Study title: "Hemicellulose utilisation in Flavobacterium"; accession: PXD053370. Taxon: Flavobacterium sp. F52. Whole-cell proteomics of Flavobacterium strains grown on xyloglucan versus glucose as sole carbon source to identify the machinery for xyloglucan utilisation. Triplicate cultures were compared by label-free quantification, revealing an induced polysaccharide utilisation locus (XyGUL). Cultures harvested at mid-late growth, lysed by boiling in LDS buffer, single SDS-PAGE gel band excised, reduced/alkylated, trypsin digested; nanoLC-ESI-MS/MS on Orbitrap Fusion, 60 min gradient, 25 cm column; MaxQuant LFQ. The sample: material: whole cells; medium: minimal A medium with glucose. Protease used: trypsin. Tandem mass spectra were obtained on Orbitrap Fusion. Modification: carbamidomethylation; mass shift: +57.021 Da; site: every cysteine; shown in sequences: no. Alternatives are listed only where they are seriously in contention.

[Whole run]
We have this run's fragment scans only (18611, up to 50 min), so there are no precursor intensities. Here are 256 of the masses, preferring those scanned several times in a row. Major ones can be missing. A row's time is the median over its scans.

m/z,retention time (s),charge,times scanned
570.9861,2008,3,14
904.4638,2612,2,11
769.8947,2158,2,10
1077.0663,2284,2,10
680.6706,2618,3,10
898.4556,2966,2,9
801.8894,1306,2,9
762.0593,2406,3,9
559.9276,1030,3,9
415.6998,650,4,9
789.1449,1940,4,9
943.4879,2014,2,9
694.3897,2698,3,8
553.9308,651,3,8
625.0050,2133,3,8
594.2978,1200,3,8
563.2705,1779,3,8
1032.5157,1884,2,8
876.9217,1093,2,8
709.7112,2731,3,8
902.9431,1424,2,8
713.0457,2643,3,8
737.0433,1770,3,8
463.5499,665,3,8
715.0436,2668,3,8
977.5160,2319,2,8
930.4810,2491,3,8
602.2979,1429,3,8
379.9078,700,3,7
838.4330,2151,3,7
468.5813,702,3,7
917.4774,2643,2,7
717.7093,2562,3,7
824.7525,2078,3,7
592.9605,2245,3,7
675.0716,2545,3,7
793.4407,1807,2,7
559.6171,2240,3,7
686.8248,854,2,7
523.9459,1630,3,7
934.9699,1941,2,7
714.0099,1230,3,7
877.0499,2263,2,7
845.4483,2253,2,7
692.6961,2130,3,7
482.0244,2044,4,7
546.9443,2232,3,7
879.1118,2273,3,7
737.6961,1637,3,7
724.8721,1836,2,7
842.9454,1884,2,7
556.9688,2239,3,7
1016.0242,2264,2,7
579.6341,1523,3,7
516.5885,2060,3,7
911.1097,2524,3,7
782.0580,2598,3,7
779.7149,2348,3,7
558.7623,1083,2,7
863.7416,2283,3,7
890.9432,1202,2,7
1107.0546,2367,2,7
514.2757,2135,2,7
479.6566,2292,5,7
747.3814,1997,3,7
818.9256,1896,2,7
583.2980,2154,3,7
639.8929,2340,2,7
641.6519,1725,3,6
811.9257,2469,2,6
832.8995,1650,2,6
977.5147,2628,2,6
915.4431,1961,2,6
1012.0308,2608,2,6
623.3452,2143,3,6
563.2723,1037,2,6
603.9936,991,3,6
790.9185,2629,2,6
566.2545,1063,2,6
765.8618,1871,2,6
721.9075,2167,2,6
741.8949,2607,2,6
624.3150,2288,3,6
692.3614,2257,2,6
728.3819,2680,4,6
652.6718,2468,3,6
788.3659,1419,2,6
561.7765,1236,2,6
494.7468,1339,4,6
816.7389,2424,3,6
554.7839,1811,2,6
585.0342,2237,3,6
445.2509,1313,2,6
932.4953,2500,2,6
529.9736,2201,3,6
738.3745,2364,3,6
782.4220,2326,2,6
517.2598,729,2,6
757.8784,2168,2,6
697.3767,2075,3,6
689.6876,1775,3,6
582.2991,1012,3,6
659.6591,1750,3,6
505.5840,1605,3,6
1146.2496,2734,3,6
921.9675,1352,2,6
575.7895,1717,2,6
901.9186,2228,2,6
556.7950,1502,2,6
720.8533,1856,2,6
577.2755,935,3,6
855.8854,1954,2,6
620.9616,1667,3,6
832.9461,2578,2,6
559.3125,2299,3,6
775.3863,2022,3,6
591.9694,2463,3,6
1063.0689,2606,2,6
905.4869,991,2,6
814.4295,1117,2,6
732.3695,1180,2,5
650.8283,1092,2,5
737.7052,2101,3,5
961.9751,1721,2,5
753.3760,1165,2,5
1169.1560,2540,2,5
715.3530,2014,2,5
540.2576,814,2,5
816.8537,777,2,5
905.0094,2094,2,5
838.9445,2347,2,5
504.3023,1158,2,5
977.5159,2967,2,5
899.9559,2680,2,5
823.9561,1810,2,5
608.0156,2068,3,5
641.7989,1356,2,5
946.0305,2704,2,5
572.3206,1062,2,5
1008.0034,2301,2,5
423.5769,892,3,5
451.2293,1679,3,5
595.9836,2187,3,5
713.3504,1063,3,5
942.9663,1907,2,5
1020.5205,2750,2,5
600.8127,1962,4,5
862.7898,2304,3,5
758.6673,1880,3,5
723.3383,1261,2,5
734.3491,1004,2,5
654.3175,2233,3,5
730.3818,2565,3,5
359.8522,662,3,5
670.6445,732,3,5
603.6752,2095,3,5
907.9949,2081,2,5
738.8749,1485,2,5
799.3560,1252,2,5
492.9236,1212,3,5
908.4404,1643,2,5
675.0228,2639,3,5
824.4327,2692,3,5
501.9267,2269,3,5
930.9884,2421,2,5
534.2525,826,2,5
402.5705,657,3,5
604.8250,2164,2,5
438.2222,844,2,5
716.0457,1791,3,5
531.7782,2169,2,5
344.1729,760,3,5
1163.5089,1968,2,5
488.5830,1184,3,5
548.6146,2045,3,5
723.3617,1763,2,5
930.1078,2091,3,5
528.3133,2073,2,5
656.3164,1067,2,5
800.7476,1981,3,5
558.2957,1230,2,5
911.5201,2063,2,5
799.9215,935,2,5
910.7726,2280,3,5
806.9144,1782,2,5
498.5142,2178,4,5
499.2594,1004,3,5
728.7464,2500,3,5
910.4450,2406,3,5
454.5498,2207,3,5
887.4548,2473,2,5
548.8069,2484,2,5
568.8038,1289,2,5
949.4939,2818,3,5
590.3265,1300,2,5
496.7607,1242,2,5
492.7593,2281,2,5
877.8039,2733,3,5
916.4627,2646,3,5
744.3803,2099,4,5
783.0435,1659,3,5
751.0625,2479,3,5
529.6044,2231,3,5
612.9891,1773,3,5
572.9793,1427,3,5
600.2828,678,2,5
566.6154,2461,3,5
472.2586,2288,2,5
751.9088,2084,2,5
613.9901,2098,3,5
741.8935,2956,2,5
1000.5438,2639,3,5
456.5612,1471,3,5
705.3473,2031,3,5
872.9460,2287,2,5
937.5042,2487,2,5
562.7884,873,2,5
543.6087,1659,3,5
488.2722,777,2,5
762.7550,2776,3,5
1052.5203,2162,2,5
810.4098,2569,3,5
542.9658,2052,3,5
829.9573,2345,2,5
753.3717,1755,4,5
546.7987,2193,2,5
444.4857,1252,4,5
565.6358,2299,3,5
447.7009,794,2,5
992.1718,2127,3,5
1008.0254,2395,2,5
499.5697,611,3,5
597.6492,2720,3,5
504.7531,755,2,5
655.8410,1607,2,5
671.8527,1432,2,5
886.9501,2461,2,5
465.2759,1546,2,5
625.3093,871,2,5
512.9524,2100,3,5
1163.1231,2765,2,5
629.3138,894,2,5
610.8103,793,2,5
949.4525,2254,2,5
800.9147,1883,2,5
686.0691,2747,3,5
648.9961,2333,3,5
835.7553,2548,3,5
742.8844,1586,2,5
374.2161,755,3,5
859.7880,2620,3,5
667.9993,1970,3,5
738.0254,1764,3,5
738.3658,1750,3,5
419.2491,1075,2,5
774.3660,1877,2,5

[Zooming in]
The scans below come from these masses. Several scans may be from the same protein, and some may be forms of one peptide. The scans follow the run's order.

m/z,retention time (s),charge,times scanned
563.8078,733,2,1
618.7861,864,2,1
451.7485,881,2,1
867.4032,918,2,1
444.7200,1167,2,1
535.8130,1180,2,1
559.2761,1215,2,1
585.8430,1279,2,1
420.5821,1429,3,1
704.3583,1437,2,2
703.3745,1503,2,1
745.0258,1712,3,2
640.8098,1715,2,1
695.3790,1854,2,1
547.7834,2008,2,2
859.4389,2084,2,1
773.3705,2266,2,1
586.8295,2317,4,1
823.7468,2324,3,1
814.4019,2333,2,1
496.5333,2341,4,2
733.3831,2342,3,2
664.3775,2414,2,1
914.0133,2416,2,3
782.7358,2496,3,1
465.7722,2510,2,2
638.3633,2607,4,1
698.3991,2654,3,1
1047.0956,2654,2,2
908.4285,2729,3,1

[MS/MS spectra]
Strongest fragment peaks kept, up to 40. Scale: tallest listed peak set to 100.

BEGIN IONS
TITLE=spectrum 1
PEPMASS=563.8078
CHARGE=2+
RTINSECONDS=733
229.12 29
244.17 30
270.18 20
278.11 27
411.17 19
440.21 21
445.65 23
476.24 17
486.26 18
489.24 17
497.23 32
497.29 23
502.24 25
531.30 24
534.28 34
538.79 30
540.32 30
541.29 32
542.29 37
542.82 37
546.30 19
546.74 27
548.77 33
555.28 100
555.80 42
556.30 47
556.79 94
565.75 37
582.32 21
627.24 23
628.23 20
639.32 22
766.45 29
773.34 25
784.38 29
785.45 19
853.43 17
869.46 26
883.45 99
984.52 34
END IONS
Possible peptides:
* VENPTKVDPK (highly likely, 90%)
Peak labels: b(2) at 229.12; y(2) at 244.17; b(4) at 440.21; y(7)-H2O at 766.45; b(8) at 883.45

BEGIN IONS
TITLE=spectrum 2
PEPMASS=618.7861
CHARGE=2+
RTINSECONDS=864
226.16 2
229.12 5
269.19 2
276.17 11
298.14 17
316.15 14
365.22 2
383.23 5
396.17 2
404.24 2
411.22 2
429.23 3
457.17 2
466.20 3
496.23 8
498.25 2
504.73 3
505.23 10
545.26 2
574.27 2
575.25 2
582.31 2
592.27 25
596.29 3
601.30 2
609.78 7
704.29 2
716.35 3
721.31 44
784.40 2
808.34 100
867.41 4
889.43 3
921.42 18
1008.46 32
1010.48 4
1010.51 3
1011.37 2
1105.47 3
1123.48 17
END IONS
Possible peptides:
* LDSLTDSNDTR (almost certain, 99%)
Peak labels: b(2) at 229.12; y(2) at 276.17; b(3)-H2O at 298.14; b(3) at 316.15; b(4)-H2O at 411.22; b(4) at 429.23; y(9)-NH3++ at 496.23; y(9)++ at 504.73; y(4) at 505.23; y(5) at 592.27; parent-H2O++ at 609.78; y(7) at 808.34; y(8) at 921.42; y(9) at 1008.46; y(10)-H2O at 1105.47; y(10) at 1123.48

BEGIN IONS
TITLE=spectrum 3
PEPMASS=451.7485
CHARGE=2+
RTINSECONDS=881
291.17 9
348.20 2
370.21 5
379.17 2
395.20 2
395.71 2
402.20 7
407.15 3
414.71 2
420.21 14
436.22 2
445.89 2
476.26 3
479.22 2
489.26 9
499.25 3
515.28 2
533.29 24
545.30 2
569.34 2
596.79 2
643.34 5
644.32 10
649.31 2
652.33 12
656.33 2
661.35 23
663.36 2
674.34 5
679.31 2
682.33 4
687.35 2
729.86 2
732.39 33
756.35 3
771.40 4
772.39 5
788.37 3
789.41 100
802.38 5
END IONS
Possible peptides:
* LGAQLEGSK (highly likely, 90%)
* IGAQLEGSK (less likely, 5%)
Peak labels for the first candidate: y(3) at 291.17; b(4) at 370.21; y(4)-H2O at 402.20; y(4) at 420.21; y(5)-H2O at 515.28; y(5) at 533.29; y(6)-H2O at 643.34; y(6)-NH3 at 644.32; b(7)-NH3 at 652.33; y(6) at 661.35; y(7) at 732.39; y(8)-H2O at 771.40; y(8)-NH3 at 772.39; y(8) at 789.41

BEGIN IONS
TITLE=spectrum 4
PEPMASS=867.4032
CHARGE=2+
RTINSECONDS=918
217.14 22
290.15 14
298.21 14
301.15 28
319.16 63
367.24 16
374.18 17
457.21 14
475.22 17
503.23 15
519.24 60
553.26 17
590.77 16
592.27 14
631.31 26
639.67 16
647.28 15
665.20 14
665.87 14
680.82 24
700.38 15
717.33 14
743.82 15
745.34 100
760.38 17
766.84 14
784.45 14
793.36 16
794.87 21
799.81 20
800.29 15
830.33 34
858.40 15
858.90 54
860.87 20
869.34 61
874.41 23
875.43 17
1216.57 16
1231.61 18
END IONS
Possible peptides:
* MLEEKNDNLQEADGK (almost certain, 99%)
Peak labels: a(2) at 217.14; y(3)-H2O at 301.15; y(3) at 319.16; b(3) at 374.18; int(NDNL) at 457.21; a(4) at 475.22; b(4) at 503.23; y(5) at 519.24; b(5) at 631.31; y(12)++ at 680.82; b(6) at 745.34; y(7) at 760.38; y(14)-NH3++ at 793.36; parent-H2O++ at 858.40; parent-NH3++ at 858.90; y(8) at 874.41; y(11) at 1231.61

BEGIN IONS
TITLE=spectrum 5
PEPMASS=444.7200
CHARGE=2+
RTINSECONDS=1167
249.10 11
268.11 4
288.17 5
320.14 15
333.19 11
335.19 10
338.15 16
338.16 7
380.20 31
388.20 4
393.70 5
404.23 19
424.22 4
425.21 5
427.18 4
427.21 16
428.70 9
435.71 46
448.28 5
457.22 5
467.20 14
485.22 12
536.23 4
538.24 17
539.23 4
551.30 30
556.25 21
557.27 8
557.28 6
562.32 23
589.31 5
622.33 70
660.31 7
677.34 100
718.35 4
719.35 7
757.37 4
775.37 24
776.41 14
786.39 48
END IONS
Possible peptides:
* EHAFAWK (almost certain, 99%)
Peak labels: b(2)-H2O at 249.10; b(3)-H2O at 320.14; y(2) at 333.19; b(3) at 338.15; y(6)++ at 380.20; y(3) at 404.23; int(HAFA) at 427.21; parent-H2O++ at 435.71; a(4) at 457.22; b(4)-H2O at 467.20; b(4) at 485.22; b(5)-H2O at 538.24; y(4) at 551.30; b(5) at 556.25; y(5) at 622.33

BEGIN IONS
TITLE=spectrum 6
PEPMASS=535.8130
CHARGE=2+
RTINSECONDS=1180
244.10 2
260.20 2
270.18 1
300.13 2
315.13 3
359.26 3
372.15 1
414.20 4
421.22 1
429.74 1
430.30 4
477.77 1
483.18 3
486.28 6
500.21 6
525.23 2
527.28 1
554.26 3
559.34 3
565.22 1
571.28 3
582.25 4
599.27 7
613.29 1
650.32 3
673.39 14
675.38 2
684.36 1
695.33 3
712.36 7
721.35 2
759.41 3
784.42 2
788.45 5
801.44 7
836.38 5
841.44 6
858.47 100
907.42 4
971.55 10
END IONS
Possible peptides:
* VIGQNEAVLK (almost certain, 99%)
Peak labels: y(2) at 260.20; b(3) at 270.18; int(GQN) at 300.13; int(NEA) at 315.13; y(3) at 359.26; int(QNE) at 372.15; int(NEAV) at 414.20; y(8)-NH3++ at 421.22; y(8)++ at 429.74; y(4) at 430.30; y(9)-NH3++ at 477.77; y(9)++ at 486.28; y(5) at 559.34; y(6) at 673.39; b(7)-NH3 at 695.33; b(7) at 712.36; y(7)-NH3 at 784.42; y(7) at 801.44; y(8)-NH3 at 841.44; y(8) at 858.47; y(9) at 971.55

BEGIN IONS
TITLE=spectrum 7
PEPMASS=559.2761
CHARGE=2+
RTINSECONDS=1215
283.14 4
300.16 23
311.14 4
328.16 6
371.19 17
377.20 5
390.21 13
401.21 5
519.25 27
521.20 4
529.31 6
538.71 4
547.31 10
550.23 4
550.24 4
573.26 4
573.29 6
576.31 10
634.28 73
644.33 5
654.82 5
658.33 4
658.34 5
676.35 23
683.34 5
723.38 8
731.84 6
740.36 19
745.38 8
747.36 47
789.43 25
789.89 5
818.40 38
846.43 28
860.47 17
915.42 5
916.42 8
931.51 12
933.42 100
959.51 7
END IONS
Possible peptides:
* AIDALDEAGSR (almost certain, 99%)
Peak labels: b(3) at 300.16; b(4) at 371.19; y(4) at 390.21; y(5) at 519.25; y(6) at 634.28; y(7) at 747.36; y(8) at 818.40; y(9)-H2O at 915.42; y(9) at 933.42
Apparently also in the isolation window: VVNGYDAITTDKPER (3+, m/z 559.95): y(3) at 401.21; y(4) at 529.31; y(5) at 644.33; y(6) at 745.38; y(7) at 846.43; y(8) at 959.51

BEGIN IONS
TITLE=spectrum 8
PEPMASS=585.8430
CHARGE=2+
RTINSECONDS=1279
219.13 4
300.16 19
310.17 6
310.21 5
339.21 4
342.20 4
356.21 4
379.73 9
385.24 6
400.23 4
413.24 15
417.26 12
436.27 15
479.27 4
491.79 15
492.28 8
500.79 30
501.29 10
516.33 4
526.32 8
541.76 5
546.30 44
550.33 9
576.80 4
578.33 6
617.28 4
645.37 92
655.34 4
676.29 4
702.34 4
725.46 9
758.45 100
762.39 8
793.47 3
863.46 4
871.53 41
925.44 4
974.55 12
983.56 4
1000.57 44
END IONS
Possible peptides:
* AIDLLVEKNR (almost certain, 99%)
Peak labels: b(3) at 300.16; int(IDL) at 342.20; a(4) at 385.24; y(3)-NH3 at 400.23; b(4) at 413.24; y(3) at 417.26; y(7)++ at 436.27; b(5) at 526.32; y(4) at 546.30; y(9)++ at 550.33; y(5) at 645.37; y(6) at 758.45; y(7) at 871.53

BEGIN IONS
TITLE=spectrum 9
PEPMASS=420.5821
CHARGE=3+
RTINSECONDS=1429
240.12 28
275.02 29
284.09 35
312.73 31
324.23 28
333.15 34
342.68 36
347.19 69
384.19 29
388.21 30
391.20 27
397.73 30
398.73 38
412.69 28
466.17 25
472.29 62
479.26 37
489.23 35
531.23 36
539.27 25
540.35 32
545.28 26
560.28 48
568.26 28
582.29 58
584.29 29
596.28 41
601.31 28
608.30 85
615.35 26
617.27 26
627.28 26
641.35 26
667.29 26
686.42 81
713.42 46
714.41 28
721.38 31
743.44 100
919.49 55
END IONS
Possible peptides:
* IVKPTIEGFQK (highly likely, 90%)
Peak labels: b(3)-NH3 at 324.23; y(4) at 479.26; y(5) at 608.30; y(6) at 721.38; y(8) at 919.49

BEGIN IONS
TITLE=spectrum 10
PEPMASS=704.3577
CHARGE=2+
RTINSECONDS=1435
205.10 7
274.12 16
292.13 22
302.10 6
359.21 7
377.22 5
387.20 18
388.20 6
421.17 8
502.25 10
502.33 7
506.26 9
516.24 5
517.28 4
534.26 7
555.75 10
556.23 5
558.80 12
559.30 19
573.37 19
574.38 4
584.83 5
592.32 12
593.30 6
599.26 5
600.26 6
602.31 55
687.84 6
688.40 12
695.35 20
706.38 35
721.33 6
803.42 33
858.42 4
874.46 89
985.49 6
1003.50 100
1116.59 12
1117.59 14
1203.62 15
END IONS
Possible peptides:
* GFSIEADDANLKK (almost certain, 99%)
Peak labels: b(2) at 205.10; b(3)-H2O at 274.12; b(3) at 292.13; int(ADD) at 302.10; b(4)-H2O at 387.20; y(9)++ at 502.25; y(4) at 502.33; b(5)-H2O at 516.24; b(5) at 534.26; y(10)++ at 558.80; y(5) at 573.37; y(11)-H2O++ at 593.30; y(11)++ at 602.31; y(6) at 688.40; parent-H2O++ at 695.35; y(7) at 803.42; y(8) at 874.46; y(9)-H2O at 985.49; y(9) at 1003.50; y(10) at 1116.59; y(10) isotope at 1117.59; y(11) at 1203.62

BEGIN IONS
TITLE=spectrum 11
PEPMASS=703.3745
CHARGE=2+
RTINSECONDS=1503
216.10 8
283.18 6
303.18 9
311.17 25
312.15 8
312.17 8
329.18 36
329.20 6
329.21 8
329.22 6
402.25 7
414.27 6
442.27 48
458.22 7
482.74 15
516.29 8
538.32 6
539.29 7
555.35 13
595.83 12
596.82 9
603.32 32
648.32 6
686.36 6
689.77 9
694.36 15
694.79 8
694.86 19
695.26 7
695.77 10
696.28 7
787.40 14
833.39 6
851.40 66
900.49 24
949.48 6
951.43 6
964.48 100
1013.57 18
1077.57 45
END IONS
Possible peptides:
* NTIIIM(+15.99)TSNVGAR (almost certain, 99%)
Peak labels: b(2) at 216.10; y(3) at 303.18; b(3)-H2O at 311.17; b(3)-NH3 at 312.15; b(3) at 329.18; y(4) at 402.25; a(4) at 414.27; b(4) at 442.27; y(9)++ at 482.74; y(5) at 516.29; b(5)-NH3 at 538.32; y(10)++ at 539.29; b(5) at 555.35; y(11)++ at 595.83; y(6) at 603.32; y(7)-H2O at 686.36; parent-H2O++ at 694.36; parent-NH3++ at 694.86; y(8)-CH4SO at 787.40; y(8)-H2O at 833.39; y(8) at 851.40; y(9)-CH4SO at 900.49; y(9) at 964.48; y(10)-CH4SO at 1013.57; y(10) at 1077.57

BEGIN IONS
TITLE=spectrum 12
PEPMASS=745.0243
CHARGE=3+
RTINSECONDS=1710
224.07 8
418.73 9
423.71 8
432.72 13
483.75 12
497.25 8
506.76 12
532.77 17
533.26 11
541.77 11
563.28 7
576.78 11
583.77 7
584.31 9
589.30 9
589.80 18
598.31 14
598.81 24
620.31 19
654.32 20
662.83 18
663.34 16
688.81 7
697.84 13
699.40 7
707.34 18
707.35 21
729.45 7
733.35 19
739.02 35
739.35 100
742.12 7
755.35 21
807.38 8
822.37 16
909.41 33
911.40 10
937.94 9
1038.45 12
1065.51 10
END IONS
Possible peptides:
* QNKENHIFALESDSGGFSPR (highly likely, 90%)
Peak labels: b(7)-H2O++ at 423.71; b(7)++ at 432.72; b(8)-H2O++ at 497.25; b(9)-H2O++ at 532.77; b(9)-NH3++ at 533.26; b(9)++ at 541.77; b(10)-H2O++ at 589.30; b(10)-NH3++ at 589.80; b(10)++ at 598.31; y(6) at 620.31; b(11)-NH3++ at 654.32; b(11)++ at 662.83; b(12)-NH3++ at 697.84; y(7) at 707.34; b(6)-H2O at 733.35; parent-H2O+++ at 739.02; parent-NH3+++ at 739.35; b(13)-NH3++ at 755.35; b(14)++ at 807.38; y(8) at 822.37; y(9) at 909.41; b(17)++ at 937.94; y(10) at 1038.45; b(9)-NH3 at 1065.51

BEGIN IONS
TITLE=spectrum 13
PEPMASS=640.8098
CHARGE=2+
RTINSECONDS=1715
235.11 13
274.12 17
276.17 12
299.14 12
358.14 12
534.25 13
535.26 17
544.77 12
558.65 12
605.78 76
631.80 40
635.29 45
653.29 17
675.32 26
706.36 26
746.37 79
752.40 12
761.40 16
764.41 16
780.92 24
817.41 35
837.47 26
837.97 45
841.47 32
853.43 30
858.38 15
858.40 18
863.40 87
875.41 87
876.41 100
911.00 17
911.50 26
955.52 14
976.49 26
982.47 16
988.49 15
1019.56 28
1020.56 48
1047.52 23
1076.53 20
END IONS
Possible peptides:
* GFSIEADDANLK at M+1 (highly likely, 90%)
Peak labels: b(3)-H2O at 274.12; b(5) at 534.25; parent-NH3++ at 631.80; y(6) at 675.32; y(7) at 746.37; y(8)-NH3 at 858.38; y(8) at 875.41; y(8) isotope at 876.41; y(9) at 988.49

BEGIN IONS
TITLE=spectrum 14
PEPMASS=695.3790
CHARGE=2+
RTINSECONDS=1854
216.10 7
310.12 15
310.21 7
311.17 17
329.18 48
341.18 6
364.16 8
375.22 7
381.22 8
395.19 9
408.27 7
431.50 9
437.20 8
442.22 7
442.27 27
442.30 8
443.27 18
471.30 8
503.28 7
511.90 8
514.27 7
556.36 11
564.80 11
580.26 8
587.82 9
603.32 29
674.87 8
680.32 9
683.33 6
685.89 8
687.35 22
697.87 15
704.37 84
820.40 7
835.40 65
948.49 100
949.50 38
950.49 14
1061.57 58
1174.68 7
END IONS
Relative to scan 11, this peptide measures about 15.99 Da lighter. Shared peaks include that scan's b(2), b(3), b(4) and y(6). Shifted by that mass, divided by the ion's charge: scan 11's y(8) to 835.40, y(9) to 948.49, y(10) to 1061.57, y(11)++ to 587.82.
Possible peptides:
* NTIIIMTSNVGAR (almost certain, 99%)
Peak labels: b(2) at 216.10; b(3)-H2O at 311.17; b(3) at 329.18; b(4) at 442.27; y(11)++ at 587.82; y(6) at 603.32; y(7)-NH3 at 687.35; y(7) at 704.37; y(8) at 835.40; y(9) at 948.49; y(10) at 1061.57; y(11) at 1174.68

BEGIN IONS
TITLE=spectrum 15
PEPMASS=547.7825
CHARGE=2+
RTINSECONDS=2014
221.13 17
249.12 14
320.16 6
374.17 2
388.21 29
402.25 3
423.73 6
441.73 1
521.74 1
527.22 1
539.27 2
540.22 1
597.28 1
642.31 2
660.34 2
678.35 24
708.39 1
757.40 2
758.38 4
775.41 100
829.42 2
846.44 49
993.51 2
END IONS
Possible peptides:
* TFAPEFLNR (almost certain, 99%)
Peak labels: a(2) at 221.13; b(2) at 249.12; b(3) at 320.16; int(PEF) at 374.17; y(6)++ at 388.21; y(3) at 402.25; y(7)++ at 423.73; parent-NH3++ at 539.27; y(5)-H2O at 660.34; y(5) at 678.35; y(6)-H2O at 757.40; y(6)-NH3 at 758.38; y(6) at 775.41; y(7)-NH3 at 829.42; y(7) at 846.44; y(8) at 993.51

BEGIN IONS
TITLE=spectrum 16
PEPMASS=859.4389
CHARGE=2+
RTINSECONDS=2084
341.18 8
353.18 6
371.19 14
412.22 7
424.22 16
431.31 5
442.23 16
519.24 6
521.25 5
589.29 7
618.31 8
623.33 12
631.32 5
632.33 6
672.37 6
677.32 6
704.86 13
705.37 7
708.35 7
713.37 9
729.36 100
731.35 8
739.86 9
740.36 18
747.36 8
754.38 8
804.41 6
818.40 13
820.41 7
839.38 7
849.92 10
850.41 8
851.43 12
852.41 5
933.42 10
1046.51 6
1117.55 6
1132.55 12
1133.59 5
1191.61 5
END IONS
Against scan 7, the neutral mass is about 600.33 Da heavier. The peaks in common include that scan's y(5), y(7), y(8) and y(9).
Possible peptides:
* FLPDKAIDALDEAGSR (almost certain, 99%)
Peak labels: int(PDK) at 341.18; b(8)-NH3++ at 442.23; y(5) at 519.24; y(12)++ at 623.33; b(6) at 672.37; y(14)++ at 729.36; y(7) at 747.36; y(8) at 818.40; y(9) at 933.42; y(10) at 1046.51; y(11) at 1117.55

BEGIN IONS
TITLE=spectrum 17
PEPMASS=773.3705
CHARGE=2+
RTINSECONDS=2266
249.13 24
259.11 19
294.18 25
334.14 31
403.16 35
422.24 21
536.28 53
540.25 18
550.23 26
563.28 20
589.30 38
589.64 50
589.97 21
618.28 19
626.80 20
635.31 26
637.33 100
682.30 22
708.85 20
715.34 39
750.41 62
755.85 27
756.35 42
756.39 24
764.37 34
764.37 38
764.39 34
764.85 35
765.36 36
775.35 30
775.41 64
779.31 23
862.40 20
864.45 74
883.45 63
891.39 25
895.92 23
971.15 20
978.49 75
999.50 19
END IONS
Possible peptides:
* EFGSFNNLTNQFK (almost certain, 99%)
Peak labels: a(2) at 249.13; b(2)-H2O at 259.11; y(2) at 294.18; b(3) at 334.14; b(4)-H2O at 403.16; y(3) at 422.24; y(4) at 536.28; b(5)-H2O at 550.23; y(9)++ at 563.28; y(11)-NH3++ at 626.80; y(11)++ at 635.31; y(5) at 637.33; y(12)++ at 708.85; y(6) at 750.41; parent-H2O++ at 764.37; parent-NH3++ at 764.85; parent-NH3++ isotope at 765.36; y(7) at 864.45; b(8)-H2O at 891.39; y(8) at 978.49

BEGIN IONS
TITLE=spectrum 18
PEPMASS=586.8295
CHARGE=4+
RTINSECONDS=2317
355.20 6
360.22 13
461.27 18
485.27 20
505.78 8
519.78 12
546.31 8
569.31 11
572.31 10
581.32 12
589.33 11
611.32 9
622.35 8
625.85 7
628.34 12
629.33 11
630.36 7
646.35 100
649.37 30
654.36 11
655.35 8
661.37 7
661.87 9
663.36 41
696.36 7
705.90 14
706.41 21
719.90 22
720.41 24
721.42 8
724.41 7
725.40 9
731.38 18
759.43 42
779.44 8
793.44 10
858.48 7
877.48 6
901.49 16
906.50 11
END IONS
Possible peptides:
* AGLKDPNKPIGSFIFLGQTGVGK (highly likely, 90%)
Peak labels: int(PIGS) at 355.20; y(4) at 360.22; y(5) at 461.27; b(5) at 485.27; b(11)++ at 546.31; y(6)-NH3 at 572.31; y(6) at 589.33; y(7)-H2O at 628.34; y(7)-NH3 at 629.33; y(7) at 646.35; b(13)-H2O++ at 654.36; b(13)++ at 663.36; b(7) at 696.36; b(14)++ at 719.90; b(14)++ isotope at 720.41; y(8) at 759.43; b(15)++ at 793.44; y(9) at 906.50
Apparently also in the isolation window: RFELANIGHVIAQYK (3+, m/z 586.99): y(5) at 622.35; y(6) at 721.42; b(6) at 731.38; y(7) at 858.48; b(8) at 901.49

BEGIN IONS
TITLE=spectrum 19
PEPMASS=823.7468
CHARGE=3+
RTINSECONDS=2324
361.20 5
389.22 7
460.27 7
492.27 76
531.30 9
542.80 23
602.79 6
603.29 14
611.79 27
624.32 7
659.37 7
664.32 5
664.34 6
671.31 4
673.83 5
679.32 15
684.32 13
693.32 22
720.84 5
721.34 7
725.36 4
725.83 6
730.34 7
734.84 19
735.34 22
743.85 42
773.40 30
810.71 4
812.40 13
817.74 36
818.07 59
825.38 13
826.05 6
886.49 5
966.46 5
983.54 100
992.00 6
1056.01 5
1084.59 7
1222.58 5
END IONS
Possible peptides:
* QFIKPQDYSDYTPINQAVWR (almost certain, 99%)
Peak labels: y(2) at 361.20; b(3) at 389.22; y(3) at 460.27; y(8)++ at 492.27; y(4) at 531.30; y(9)++ at 542.80; b(10)-H2O++ at 602.79; b(10)-NH3++ at 603.29; b(10)++ at 611.79; y(10)++ at 624.32; y(5) at 659.37; b(11)-H2O++ at 684.32; b(11)++ at 693.32; y(12)++ at 725.36; b(12)-H2O++ at 734.84; b(12)-NH3++ at 735.34; b(12)++ at 743.85; y(6) at 773.40; parent-H2O+++ at 817.74; parent-NH3+++ at 818.07; y(7) at 886.49; y(8) at 983.54; y(9) at 1084.59; b(10) at 1222.58

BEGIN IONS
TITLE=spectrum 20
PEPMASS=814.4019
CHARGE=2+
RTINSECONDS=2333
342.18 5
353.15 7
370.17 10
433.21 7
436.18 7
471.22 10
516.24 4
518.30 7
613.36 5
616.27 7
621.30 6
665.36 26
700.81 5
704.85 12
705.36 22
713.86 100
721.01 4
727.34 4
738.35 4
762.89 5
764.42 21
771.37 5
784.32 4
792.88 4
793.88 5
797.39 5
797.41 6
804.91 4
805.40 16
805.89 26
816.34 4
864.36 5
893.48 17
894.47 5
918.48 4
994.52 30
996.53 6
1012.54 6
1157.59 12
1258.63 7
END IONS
Possible peptides:
* SNPATYTEVFTEIR (almost certain, 99%)
Peak labels: a(4) at 342.18; b(4)-NH3 at 353.15; b(4) at 370.17; int(PATY) at 433.21; b(5) at 471.22; y(4) at 518.30; b(6)-H2O at 616.27; y(10)-NH3++ at 621.30; y(5) at 665.36; y(12)-H2O++ at 704.85; y(12)-NH3++ at 705.36; y(12)++ at 713.86; y(6) at 764.42; parent-H2O++ at 805.40; parent-NH3++ at 805.89; b(8) at 864.36; y(7) at 893.48; y(8) at 994.52; y(9) at 1157.59; y(10) at 1258.63

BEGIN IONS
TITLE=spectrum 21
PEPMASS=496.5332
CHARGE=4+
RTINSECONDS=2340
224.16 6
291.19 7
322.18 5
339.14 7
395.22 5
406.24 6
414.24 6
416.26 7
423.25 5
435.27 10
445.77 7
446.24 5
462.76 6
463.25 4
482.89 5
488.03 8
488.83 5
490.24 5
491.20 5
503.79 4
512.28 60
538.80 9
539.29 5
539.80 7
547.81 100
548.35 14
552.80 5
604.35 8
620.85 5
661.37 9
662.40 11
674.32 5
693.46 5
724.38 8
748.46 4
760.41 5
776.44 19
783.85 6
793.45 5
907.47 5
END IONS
Possible peptides:
* AIHILNNLAVDLDHLRR (almost certain, 99%)
Peak labels: y(4)++ at 291.19; b(4) at 435.27; y(7)++ at 462.76; y(8)++ at 512.28; y(9)-H2O++ at 538.80; y(9)++ at 547.81; b(5) at 548.35; y(10)++ at 604.35; y(11)++ at 661.37; b(6) at 662.40; b(7) at 776.44; y(7)-NH3 at 907.47

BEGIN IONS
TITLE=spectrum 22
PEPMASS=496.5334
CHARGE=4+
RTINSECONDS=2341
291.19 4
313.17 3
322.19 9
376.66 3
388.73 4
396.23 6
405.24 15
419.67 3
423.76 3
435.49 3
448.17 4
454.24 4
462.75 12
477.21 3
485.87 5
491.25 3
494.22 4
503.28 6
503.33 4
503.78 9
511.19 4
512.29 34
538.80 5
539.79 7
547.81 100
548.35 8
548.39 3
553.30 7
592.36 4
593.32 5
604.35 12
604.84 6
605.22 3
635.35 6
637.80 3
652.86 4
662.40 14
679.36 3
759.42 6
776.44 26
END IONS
Same precursor as scan 21 and at about the same time. Shared peaks include that scan's b(5), b(6), b(7), y(4)++, y(7)++, y(8)++, y(9)++ and y(10)++.
Possible peptides:
* AIHILNNLAVDLDHLRR (almost certain, 99%)
Peak labels: y(4)++ at 291.19; b(3) at 322.19; b(7)++ at 388.73; y(6)-H2O++ at 396.23; y(6)++ at 405.24; y(7)-NH3++ at 454.24; y(7)++ at 462.75; y(8)-H2O++ at 503.28; y(8)-NH3++ at 503.78; y(8)++ at 512.29; y(9)-H2O++ at 538.80; y(9)++ at 547.81; b(5) at 548.35; y(10)++ at 604.35; y(11)-NH3++ at 652.86; b(6) at 662.40; y(5)-NH3 at 679.36; b(7)-NH3 at 759.42; b(7) at 776.44

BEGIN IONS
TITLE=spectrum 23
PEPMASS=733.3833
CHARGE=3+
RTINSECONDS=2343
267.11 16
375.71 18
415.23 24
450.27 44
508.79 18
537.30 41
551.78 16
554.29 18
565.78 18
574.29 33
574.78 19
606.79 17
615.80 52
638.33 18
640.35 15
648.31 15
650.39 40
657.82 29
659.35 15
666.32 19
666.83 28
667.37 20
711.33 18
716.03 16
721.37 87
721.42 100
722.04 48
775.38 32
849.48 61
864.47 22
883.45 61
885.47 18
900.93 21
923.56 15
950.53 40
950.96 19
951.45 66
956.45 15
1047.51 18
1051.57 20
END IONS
Possible peptides:
* KVNPDLTDYTTTQALSGVFK (almost certain, 99%)
Peak labels: b(7)-H2O++ at 375.71; y(4) at 450.27; y(5) at 537.30; b(5) at 554.29; b(10)-NH3++ at 565.78; b(10)++ at 574.29; b(11)-H2O++ at 615.80; y(6) at 650.39; b(12)-H2O++ at 666.32; b(12)-NH3++ at 666.83; b(6) at 667.37; y(7) at 721.42; y(8) at 849.48; b(8) at 883.45; y(9) at 950.53; y(10) at 1051.57

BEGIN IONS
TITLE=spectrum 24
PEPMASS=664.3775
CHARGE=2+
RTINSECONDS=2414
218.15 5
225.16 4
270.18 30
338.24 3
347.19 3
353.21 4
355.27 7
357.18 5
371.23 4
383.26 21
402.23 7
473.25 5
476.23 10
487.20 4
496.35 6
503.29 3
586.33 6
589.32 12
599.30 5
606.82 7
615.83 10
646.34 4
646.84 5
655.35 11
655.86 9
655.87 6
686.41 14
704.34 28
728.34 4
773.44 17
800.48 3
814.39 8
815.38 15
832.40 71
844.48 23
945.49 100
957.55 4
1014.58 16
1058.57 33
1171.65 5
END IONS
Possible peptides:
* GVLIIQDLEEAK (almost certain, 99%)
Peak labels: y(2) at 218.15; b(3) at 270.18; y(3) at 347.19; a(4) at 355.27; int(IQD) at 357.18; b(4) at 383.26; y(8)++ at 473.25; y(4) at 476.23; int(DLEE) at 487.20; b(5) at 496.35; y(10)++ at 586.33; y(5) at 589.32; parent-NH3++ at 655.86; y(6) at 704.34; y(7)-H2O at 814.39; y(7)-NH3 at 815.38; y(7) at 832.40; y(8) at 945.49; y(9) at 1058.57; y(10) at 1171.65
Apparently also in the isolation window: ISIGLASPESILK (2+, m/z 664.39): b(4) at 371.23; y(6) at 686.41; y(7) at 773.44; y(8) at 844.48; y(9) at 957.55; y(10) at 1014.58

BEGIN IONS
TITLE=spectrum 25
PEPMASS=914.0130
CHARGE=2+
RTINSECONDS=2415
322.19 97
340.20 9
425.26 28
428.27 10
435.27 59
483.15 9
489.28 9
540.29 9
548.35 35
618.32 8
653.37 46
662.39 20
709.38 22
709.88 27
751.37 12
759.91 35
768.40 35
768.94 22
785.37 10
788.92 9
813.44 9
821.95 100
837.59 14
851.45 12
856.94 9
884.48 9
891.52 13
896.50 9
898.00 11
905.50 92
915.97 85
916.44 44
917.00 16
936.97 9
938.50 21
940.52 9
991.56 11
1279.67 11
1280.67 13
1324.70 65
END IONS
Compared with scan 21, the neutral mass is about 156.09 Da lighter. The peaks in common include that scan's b(4), b(5) and b(6).
Possible peptides:
* AIHILNNLAVDLDHLR (almost certain, 99%)
Peak labels: b(3) at 322.19; y(3) at 425.26; b(4) at 435.27; y(4) at 540.29; b(5) at 548.35; y(5) at 653.37; b(6) at 662.39; y(6)-NH3 at 751.37; y(6) at 768.40; y(14)-NH3++ at 813.44; y(14)++ at 821.95; parent-NH3++ at 905.50; y(8) at 938.50; y(11) at 1279.67; y(11) isotope at 1280.67

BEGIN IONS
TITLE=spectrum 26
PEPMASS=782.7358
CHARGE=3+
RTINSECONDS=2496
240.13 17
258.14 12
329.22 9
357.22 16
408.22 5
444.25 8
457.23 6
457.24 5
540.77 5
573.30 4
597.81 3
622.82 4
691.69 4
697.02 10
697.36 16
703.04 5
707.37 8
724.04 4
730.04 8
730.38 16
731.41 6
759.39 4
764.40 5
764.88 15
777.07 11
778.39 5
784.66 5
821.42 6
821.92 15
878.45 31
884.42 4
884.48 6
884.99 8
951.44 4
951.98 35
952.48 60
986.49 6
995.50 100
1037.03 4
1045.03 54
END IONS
Possible peptides:
* ASVVSFNIDGIHPYDVGSIIDK (highly likely, 90%)
Peak labels: b(3)-H2O at 240.13; b(3) at 258.14; a(4) at 329.22; b(4) at 357.22; b(5) at 444.25; b(6)-H2O at 573.30; y(19)+++ at 697.02; y(19)+++ isotope at 697.36; y(13)++ at 707.37; y(20)+++ at 730.04; y(20)+++ isotope at 730.38; y(14)++ at 764.88; parent-NH3+++ at 777.07; y(15)++ at 821.42; y(16)++ at 878.45; y(17)++ at 951.98; y(17)++ isotope at 952.48; b(19)++ at 986.49; y(18)++ at 995.50; y(19)++ at 1045.03

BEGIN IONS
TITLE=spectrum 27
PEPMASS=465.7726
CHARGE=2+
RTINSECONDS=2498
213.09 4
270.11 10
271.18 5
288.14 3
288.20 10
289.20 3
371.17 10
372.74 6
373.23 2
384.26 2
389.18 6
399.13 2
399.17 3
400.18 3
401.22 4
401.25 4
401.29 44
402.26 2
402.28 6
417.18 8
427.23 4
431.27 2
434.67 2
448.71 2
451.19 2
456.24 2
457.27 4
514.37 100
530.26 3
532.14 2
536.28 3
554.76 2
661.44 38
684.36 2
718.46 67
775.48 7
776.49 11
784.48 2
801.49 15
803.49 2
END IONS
Possible peptides:
* TNSNILLR (more likely than not, 75%)
Peak labels: y(2)-NH3 at 271.18; y(2) at 288.20; y(3)-NH3 at 384.26; a(4) at 389.18; b(4)-H2O at 399.17; y(3) at 401.29; b(4) at 417.18; parent-NH3++ at 457.27; y(4) at 514.37; b(5) at 530.26

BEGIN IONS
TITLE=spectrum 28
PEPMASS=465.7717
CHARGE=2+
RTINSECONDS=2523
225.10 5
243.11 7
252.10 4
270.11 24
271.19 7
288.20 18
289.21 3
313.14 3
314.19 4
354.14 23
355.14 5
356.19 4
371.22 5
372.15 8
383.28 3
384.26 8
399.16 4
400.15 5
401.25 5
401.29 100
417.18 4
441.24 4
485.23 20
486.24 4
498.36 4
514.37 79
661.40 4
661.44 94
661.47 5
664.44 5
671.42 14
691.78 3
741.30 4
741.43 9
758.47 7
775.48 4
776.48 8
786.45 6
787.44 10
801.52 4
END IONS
Possible peptides:
* TNSNILLR (highly likely, 85%)
Peak labels: y(2) at 288.20; y(3)-H2O at 383.28; y(3)-NH3 at 384.26; b(4)-H2O at 399.16; b(4)-NH3 at 400.15; y(3) at 401.29; b(4) at 417.18; y(4) at 514.37

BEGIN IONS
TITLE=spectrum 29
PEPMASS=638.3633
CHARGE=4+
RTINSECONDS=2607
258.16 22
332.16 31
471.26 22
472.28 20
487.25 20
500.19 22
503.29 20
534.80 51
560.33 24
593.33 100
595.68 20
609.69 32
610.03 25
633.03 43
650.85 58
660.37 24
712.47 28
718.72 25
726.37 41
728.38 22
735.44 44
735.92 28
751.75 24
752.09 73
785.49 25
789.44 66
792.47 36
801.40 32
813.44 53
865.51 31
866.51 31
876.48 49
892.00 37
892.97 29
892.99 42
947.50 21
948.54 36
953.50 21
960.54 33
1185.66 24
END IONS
Possible peptides:
* LAIVEELKELINPQENIKDTLK (highly likely, 90%)
Peak labels: y(10)++ at 593.33; y(18)+++ at 718.72; y(19)+++ at 751.75; y(20)+++ at 789.44; y(15)++ at 892.00; y(16)++ at 948.54; y(8) at 960.54; y(10) at 1185.66

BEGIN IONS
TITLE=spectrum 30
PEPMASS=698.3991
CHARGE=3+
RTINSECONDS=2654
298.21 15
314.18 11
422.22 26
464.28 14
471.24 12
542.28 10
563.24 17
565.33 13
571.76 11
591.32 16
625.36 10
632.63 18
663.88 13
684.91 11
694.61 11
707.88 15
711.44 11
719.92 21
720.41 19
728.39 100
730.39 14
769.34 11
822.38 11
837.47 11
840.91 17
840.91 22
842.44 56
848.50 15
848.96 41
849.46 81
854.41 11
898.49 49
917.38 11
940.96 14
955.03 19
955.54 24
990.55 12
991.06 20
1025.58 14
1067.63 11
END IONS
Possible peptides:
* LAIVEELKELINPQENIK (almost certain, 99%)
Peak labels: b(3) at 298.21; int(IVEE) at 471.24; y(12)++ at 719.92; y(6) at 728.39; y(7) at 842.44; y(14)++ at 848.96; y(14)++ isotope at 849.46; y(15)++ at 898.49; y(16)++ at 955.03; y(8) at 955.54; y(17)++ at 990.55; b(9) at 1025.58

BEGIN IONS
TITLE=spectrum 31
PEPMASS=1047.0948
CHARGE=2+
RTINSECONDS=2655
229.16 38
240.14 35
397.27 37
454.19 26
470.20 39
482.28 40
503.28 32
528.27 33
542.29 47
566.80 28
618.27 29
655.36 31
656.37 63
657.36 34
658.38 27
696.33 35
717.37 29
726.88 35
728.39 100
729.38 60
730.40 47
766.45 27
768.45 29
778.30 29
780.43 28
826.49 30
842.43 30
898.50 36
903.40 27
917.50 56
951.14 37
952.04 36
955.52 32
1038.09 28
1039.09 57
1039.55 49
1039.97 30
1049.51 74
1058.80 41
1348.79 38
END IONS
The same neutral mass as scan 30, in a different charge state and at about the same time. Recurring here: scan 30's y(6), y(7), y(8) and y(15)++.
Possible peptides:
* LAIVEELKELINPQENIK (highly likely, 90%)
Peak labels: y(4) at 503.28; b(6) at 655.36; y(6) at 728.39; b(7) at 768.45; y(7) at 842.43; y(15)++ at 898.50; b(16)++ at 917.50; y(8) at 955.52; parent-H2O++ at 1038.09; b(12)-NH3 at 1348.79

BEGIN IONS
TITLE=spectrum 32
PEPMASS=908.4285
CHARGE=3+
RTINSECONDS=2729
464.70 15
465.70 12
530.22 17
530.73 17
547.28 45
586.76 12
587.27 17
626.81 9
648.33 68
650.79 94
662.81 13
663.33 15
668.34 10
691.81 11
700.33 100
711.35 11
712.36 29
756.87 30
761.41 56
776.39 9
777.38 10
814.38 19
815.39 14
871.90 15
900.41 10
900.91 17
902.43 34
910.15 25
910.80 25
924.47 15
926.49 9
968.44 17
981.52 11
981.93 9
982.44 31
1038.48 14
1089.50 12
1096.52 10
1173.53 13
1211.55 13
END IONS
Possible peptides:
* AHPDVFNM(+15.99)MLQVLDDGYLTDSLGR (more likely than not, 75%)
* AHPDVFNMM(+15.99)LQVLDDGYLTDSLGR (less likely, 25%)
Peak labels for the first candidate: b(8)++ at 464.70; b(9)++ at 530.22; b(9)++ isotope at 530.73; y(5) at 547.28; b(10)++ at 586.76; b(10)++ isotope at 587.27; y(6) at 648.33; b(11)++ at 650.79; y(12)++ at 662.81; b(12)-NH3++ at 691.81; b(12)++ at 700.33; y(13)++ at 712.36; b(13)++ at 756.87; y(7) at 761.41; y(14)++ at 776.39; b(14)++ at 814.38; b(15)++ at 871.90; b(16)++ at 900.41; b(16)++ isotope at 900.91; parent-H2O+++ at 902.43; y(8) at 924.47; b(17)++ at 981.93; b(18)++ at 1038.48; y(10) at 1096.52; y(11) at 1211.55

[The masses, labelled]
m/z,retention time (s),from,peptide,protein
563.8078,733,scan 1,VENPTKVDPK,-
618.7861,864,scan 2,LDSLTDSNDTR,DUF349 domain containing protein (A0A444VTU9)
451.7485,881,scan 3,LGAQLEGSK,purD
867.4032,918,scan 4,MLEEKNDNLQEADGK,DUF349 domain containing protein (A0A444VTU9)
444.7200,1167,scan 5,EHAFAWK,purD
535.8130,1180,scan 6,VIGQNEAVLK,clpC
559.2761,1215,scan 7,AIDALDEAGSR,a variant or close relative of clpC
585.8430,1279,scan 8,AIDLLVEKNR,-
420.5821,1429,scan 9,IVKPTIEGFQK,purD
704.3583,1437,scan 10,GFSIEADDANLKK,Carboxypeptidase Q (A0A444VUU4)
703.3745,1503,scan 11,NTIIIM(+15.99)TSNVGAR,clpC
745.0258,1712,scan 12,QNKENHIFALESDSGGFSPR,Carboxypeptidase Q (A0A444VUU4)
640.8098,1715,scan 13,GFSIEADDANLK at M+1,Carboxypeptidase Q (A0A444VUU4)
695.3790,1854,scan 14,NTIIIMTSNVGAR,clpC
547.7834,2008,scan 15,TFAPEFLNR,clpC
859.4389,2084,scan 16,FLPDKAIDALDEAGSR,a variant or close relative of clpC
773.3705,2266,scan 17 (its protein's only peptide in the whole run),EFGSFNNLTNQFK,Superoxide dismutase (A0A444VTY1) (rests on one peptide)
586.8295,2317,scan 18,AGLKDPNKPIGSFIFLGQTGVGK,clpC
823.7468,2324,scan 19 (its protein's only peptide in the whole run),QFIKPQDYSDYTPINQAVWR,Phenylalanine 4-monooxygenase (A0A444W120) (rests on one peptide)
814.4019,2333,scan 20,SNPATYTEVFTEIR,UvrABC system protein A (A0A444VX34)
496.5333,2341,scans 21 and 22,AIHILNNLAVDLDHLRR,clpC
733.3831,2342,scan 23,KVNPDLTDYTTTQALSGVFK,-
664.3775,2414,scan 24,GVLIIQDLEEAK,purD
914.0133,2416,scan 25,AIHILNNLAVDLDHLR,clpC
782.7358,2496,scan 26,ASVVSFNIDGIHPYDVGSIIDK,Cysteine desulfurase (A0A444W2Z8)
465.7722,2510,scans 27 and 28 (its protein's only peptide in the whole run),TNSNILLR,Uncharacterized protein (A0AAI8CFM7) (rests on one peptide)
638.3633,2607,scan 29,LAIVEELKELINPQENIKDTLK,DUF349 domain containing protein (A0A444VTU9)
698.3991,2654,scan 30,LAIVEELKELINPQENIK,DUF349 domain containing protein (A0A444VTU9)
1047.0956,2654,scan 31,LAIVEELKELINPQENIK,DUF349 domain containing protein (A0A444VTU9)
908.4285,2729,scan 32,AHPDVFNM(+15.99)MLQVLDDGYLTDSLGR (site uncertain),clpC

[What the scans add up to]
- Scans 2, 4, 29, 30 and 31: 4 peptides of DUF349 domain containing protein (NU08_3842, A0A444VTU9, Flavobacterium anhuiense). These scans cover residues 1-15, 188-209 and 576-586 of its 659 residues.
- Scans 3, 5, 9 and 24: 4 peptides of Phosphoribosylamine--glycine ligase (purD, A0A444W1U9, Flavobacterium anhuiense). These scans cover residues 12-18, 99-107, 158-169 and 255-265 of its 424 residues.
- Scans 6, 7, 11, 14, 15, 16, 18, 21, 22, 25 and 32: 9 peptides of ATP-dependent Clp protease ATP-binding subunit ClpC (clpC, A0AAC9CY99, Flavobacterium anhuiense) or of its close relatives.
- Scans 10, 12 and 13: 3 peptides of Carboxypeptidase Q (NU08_3908, A0A444VUU4, Flavobacterium anhuiense). These scans cover residues 342-374 of its 463 residues.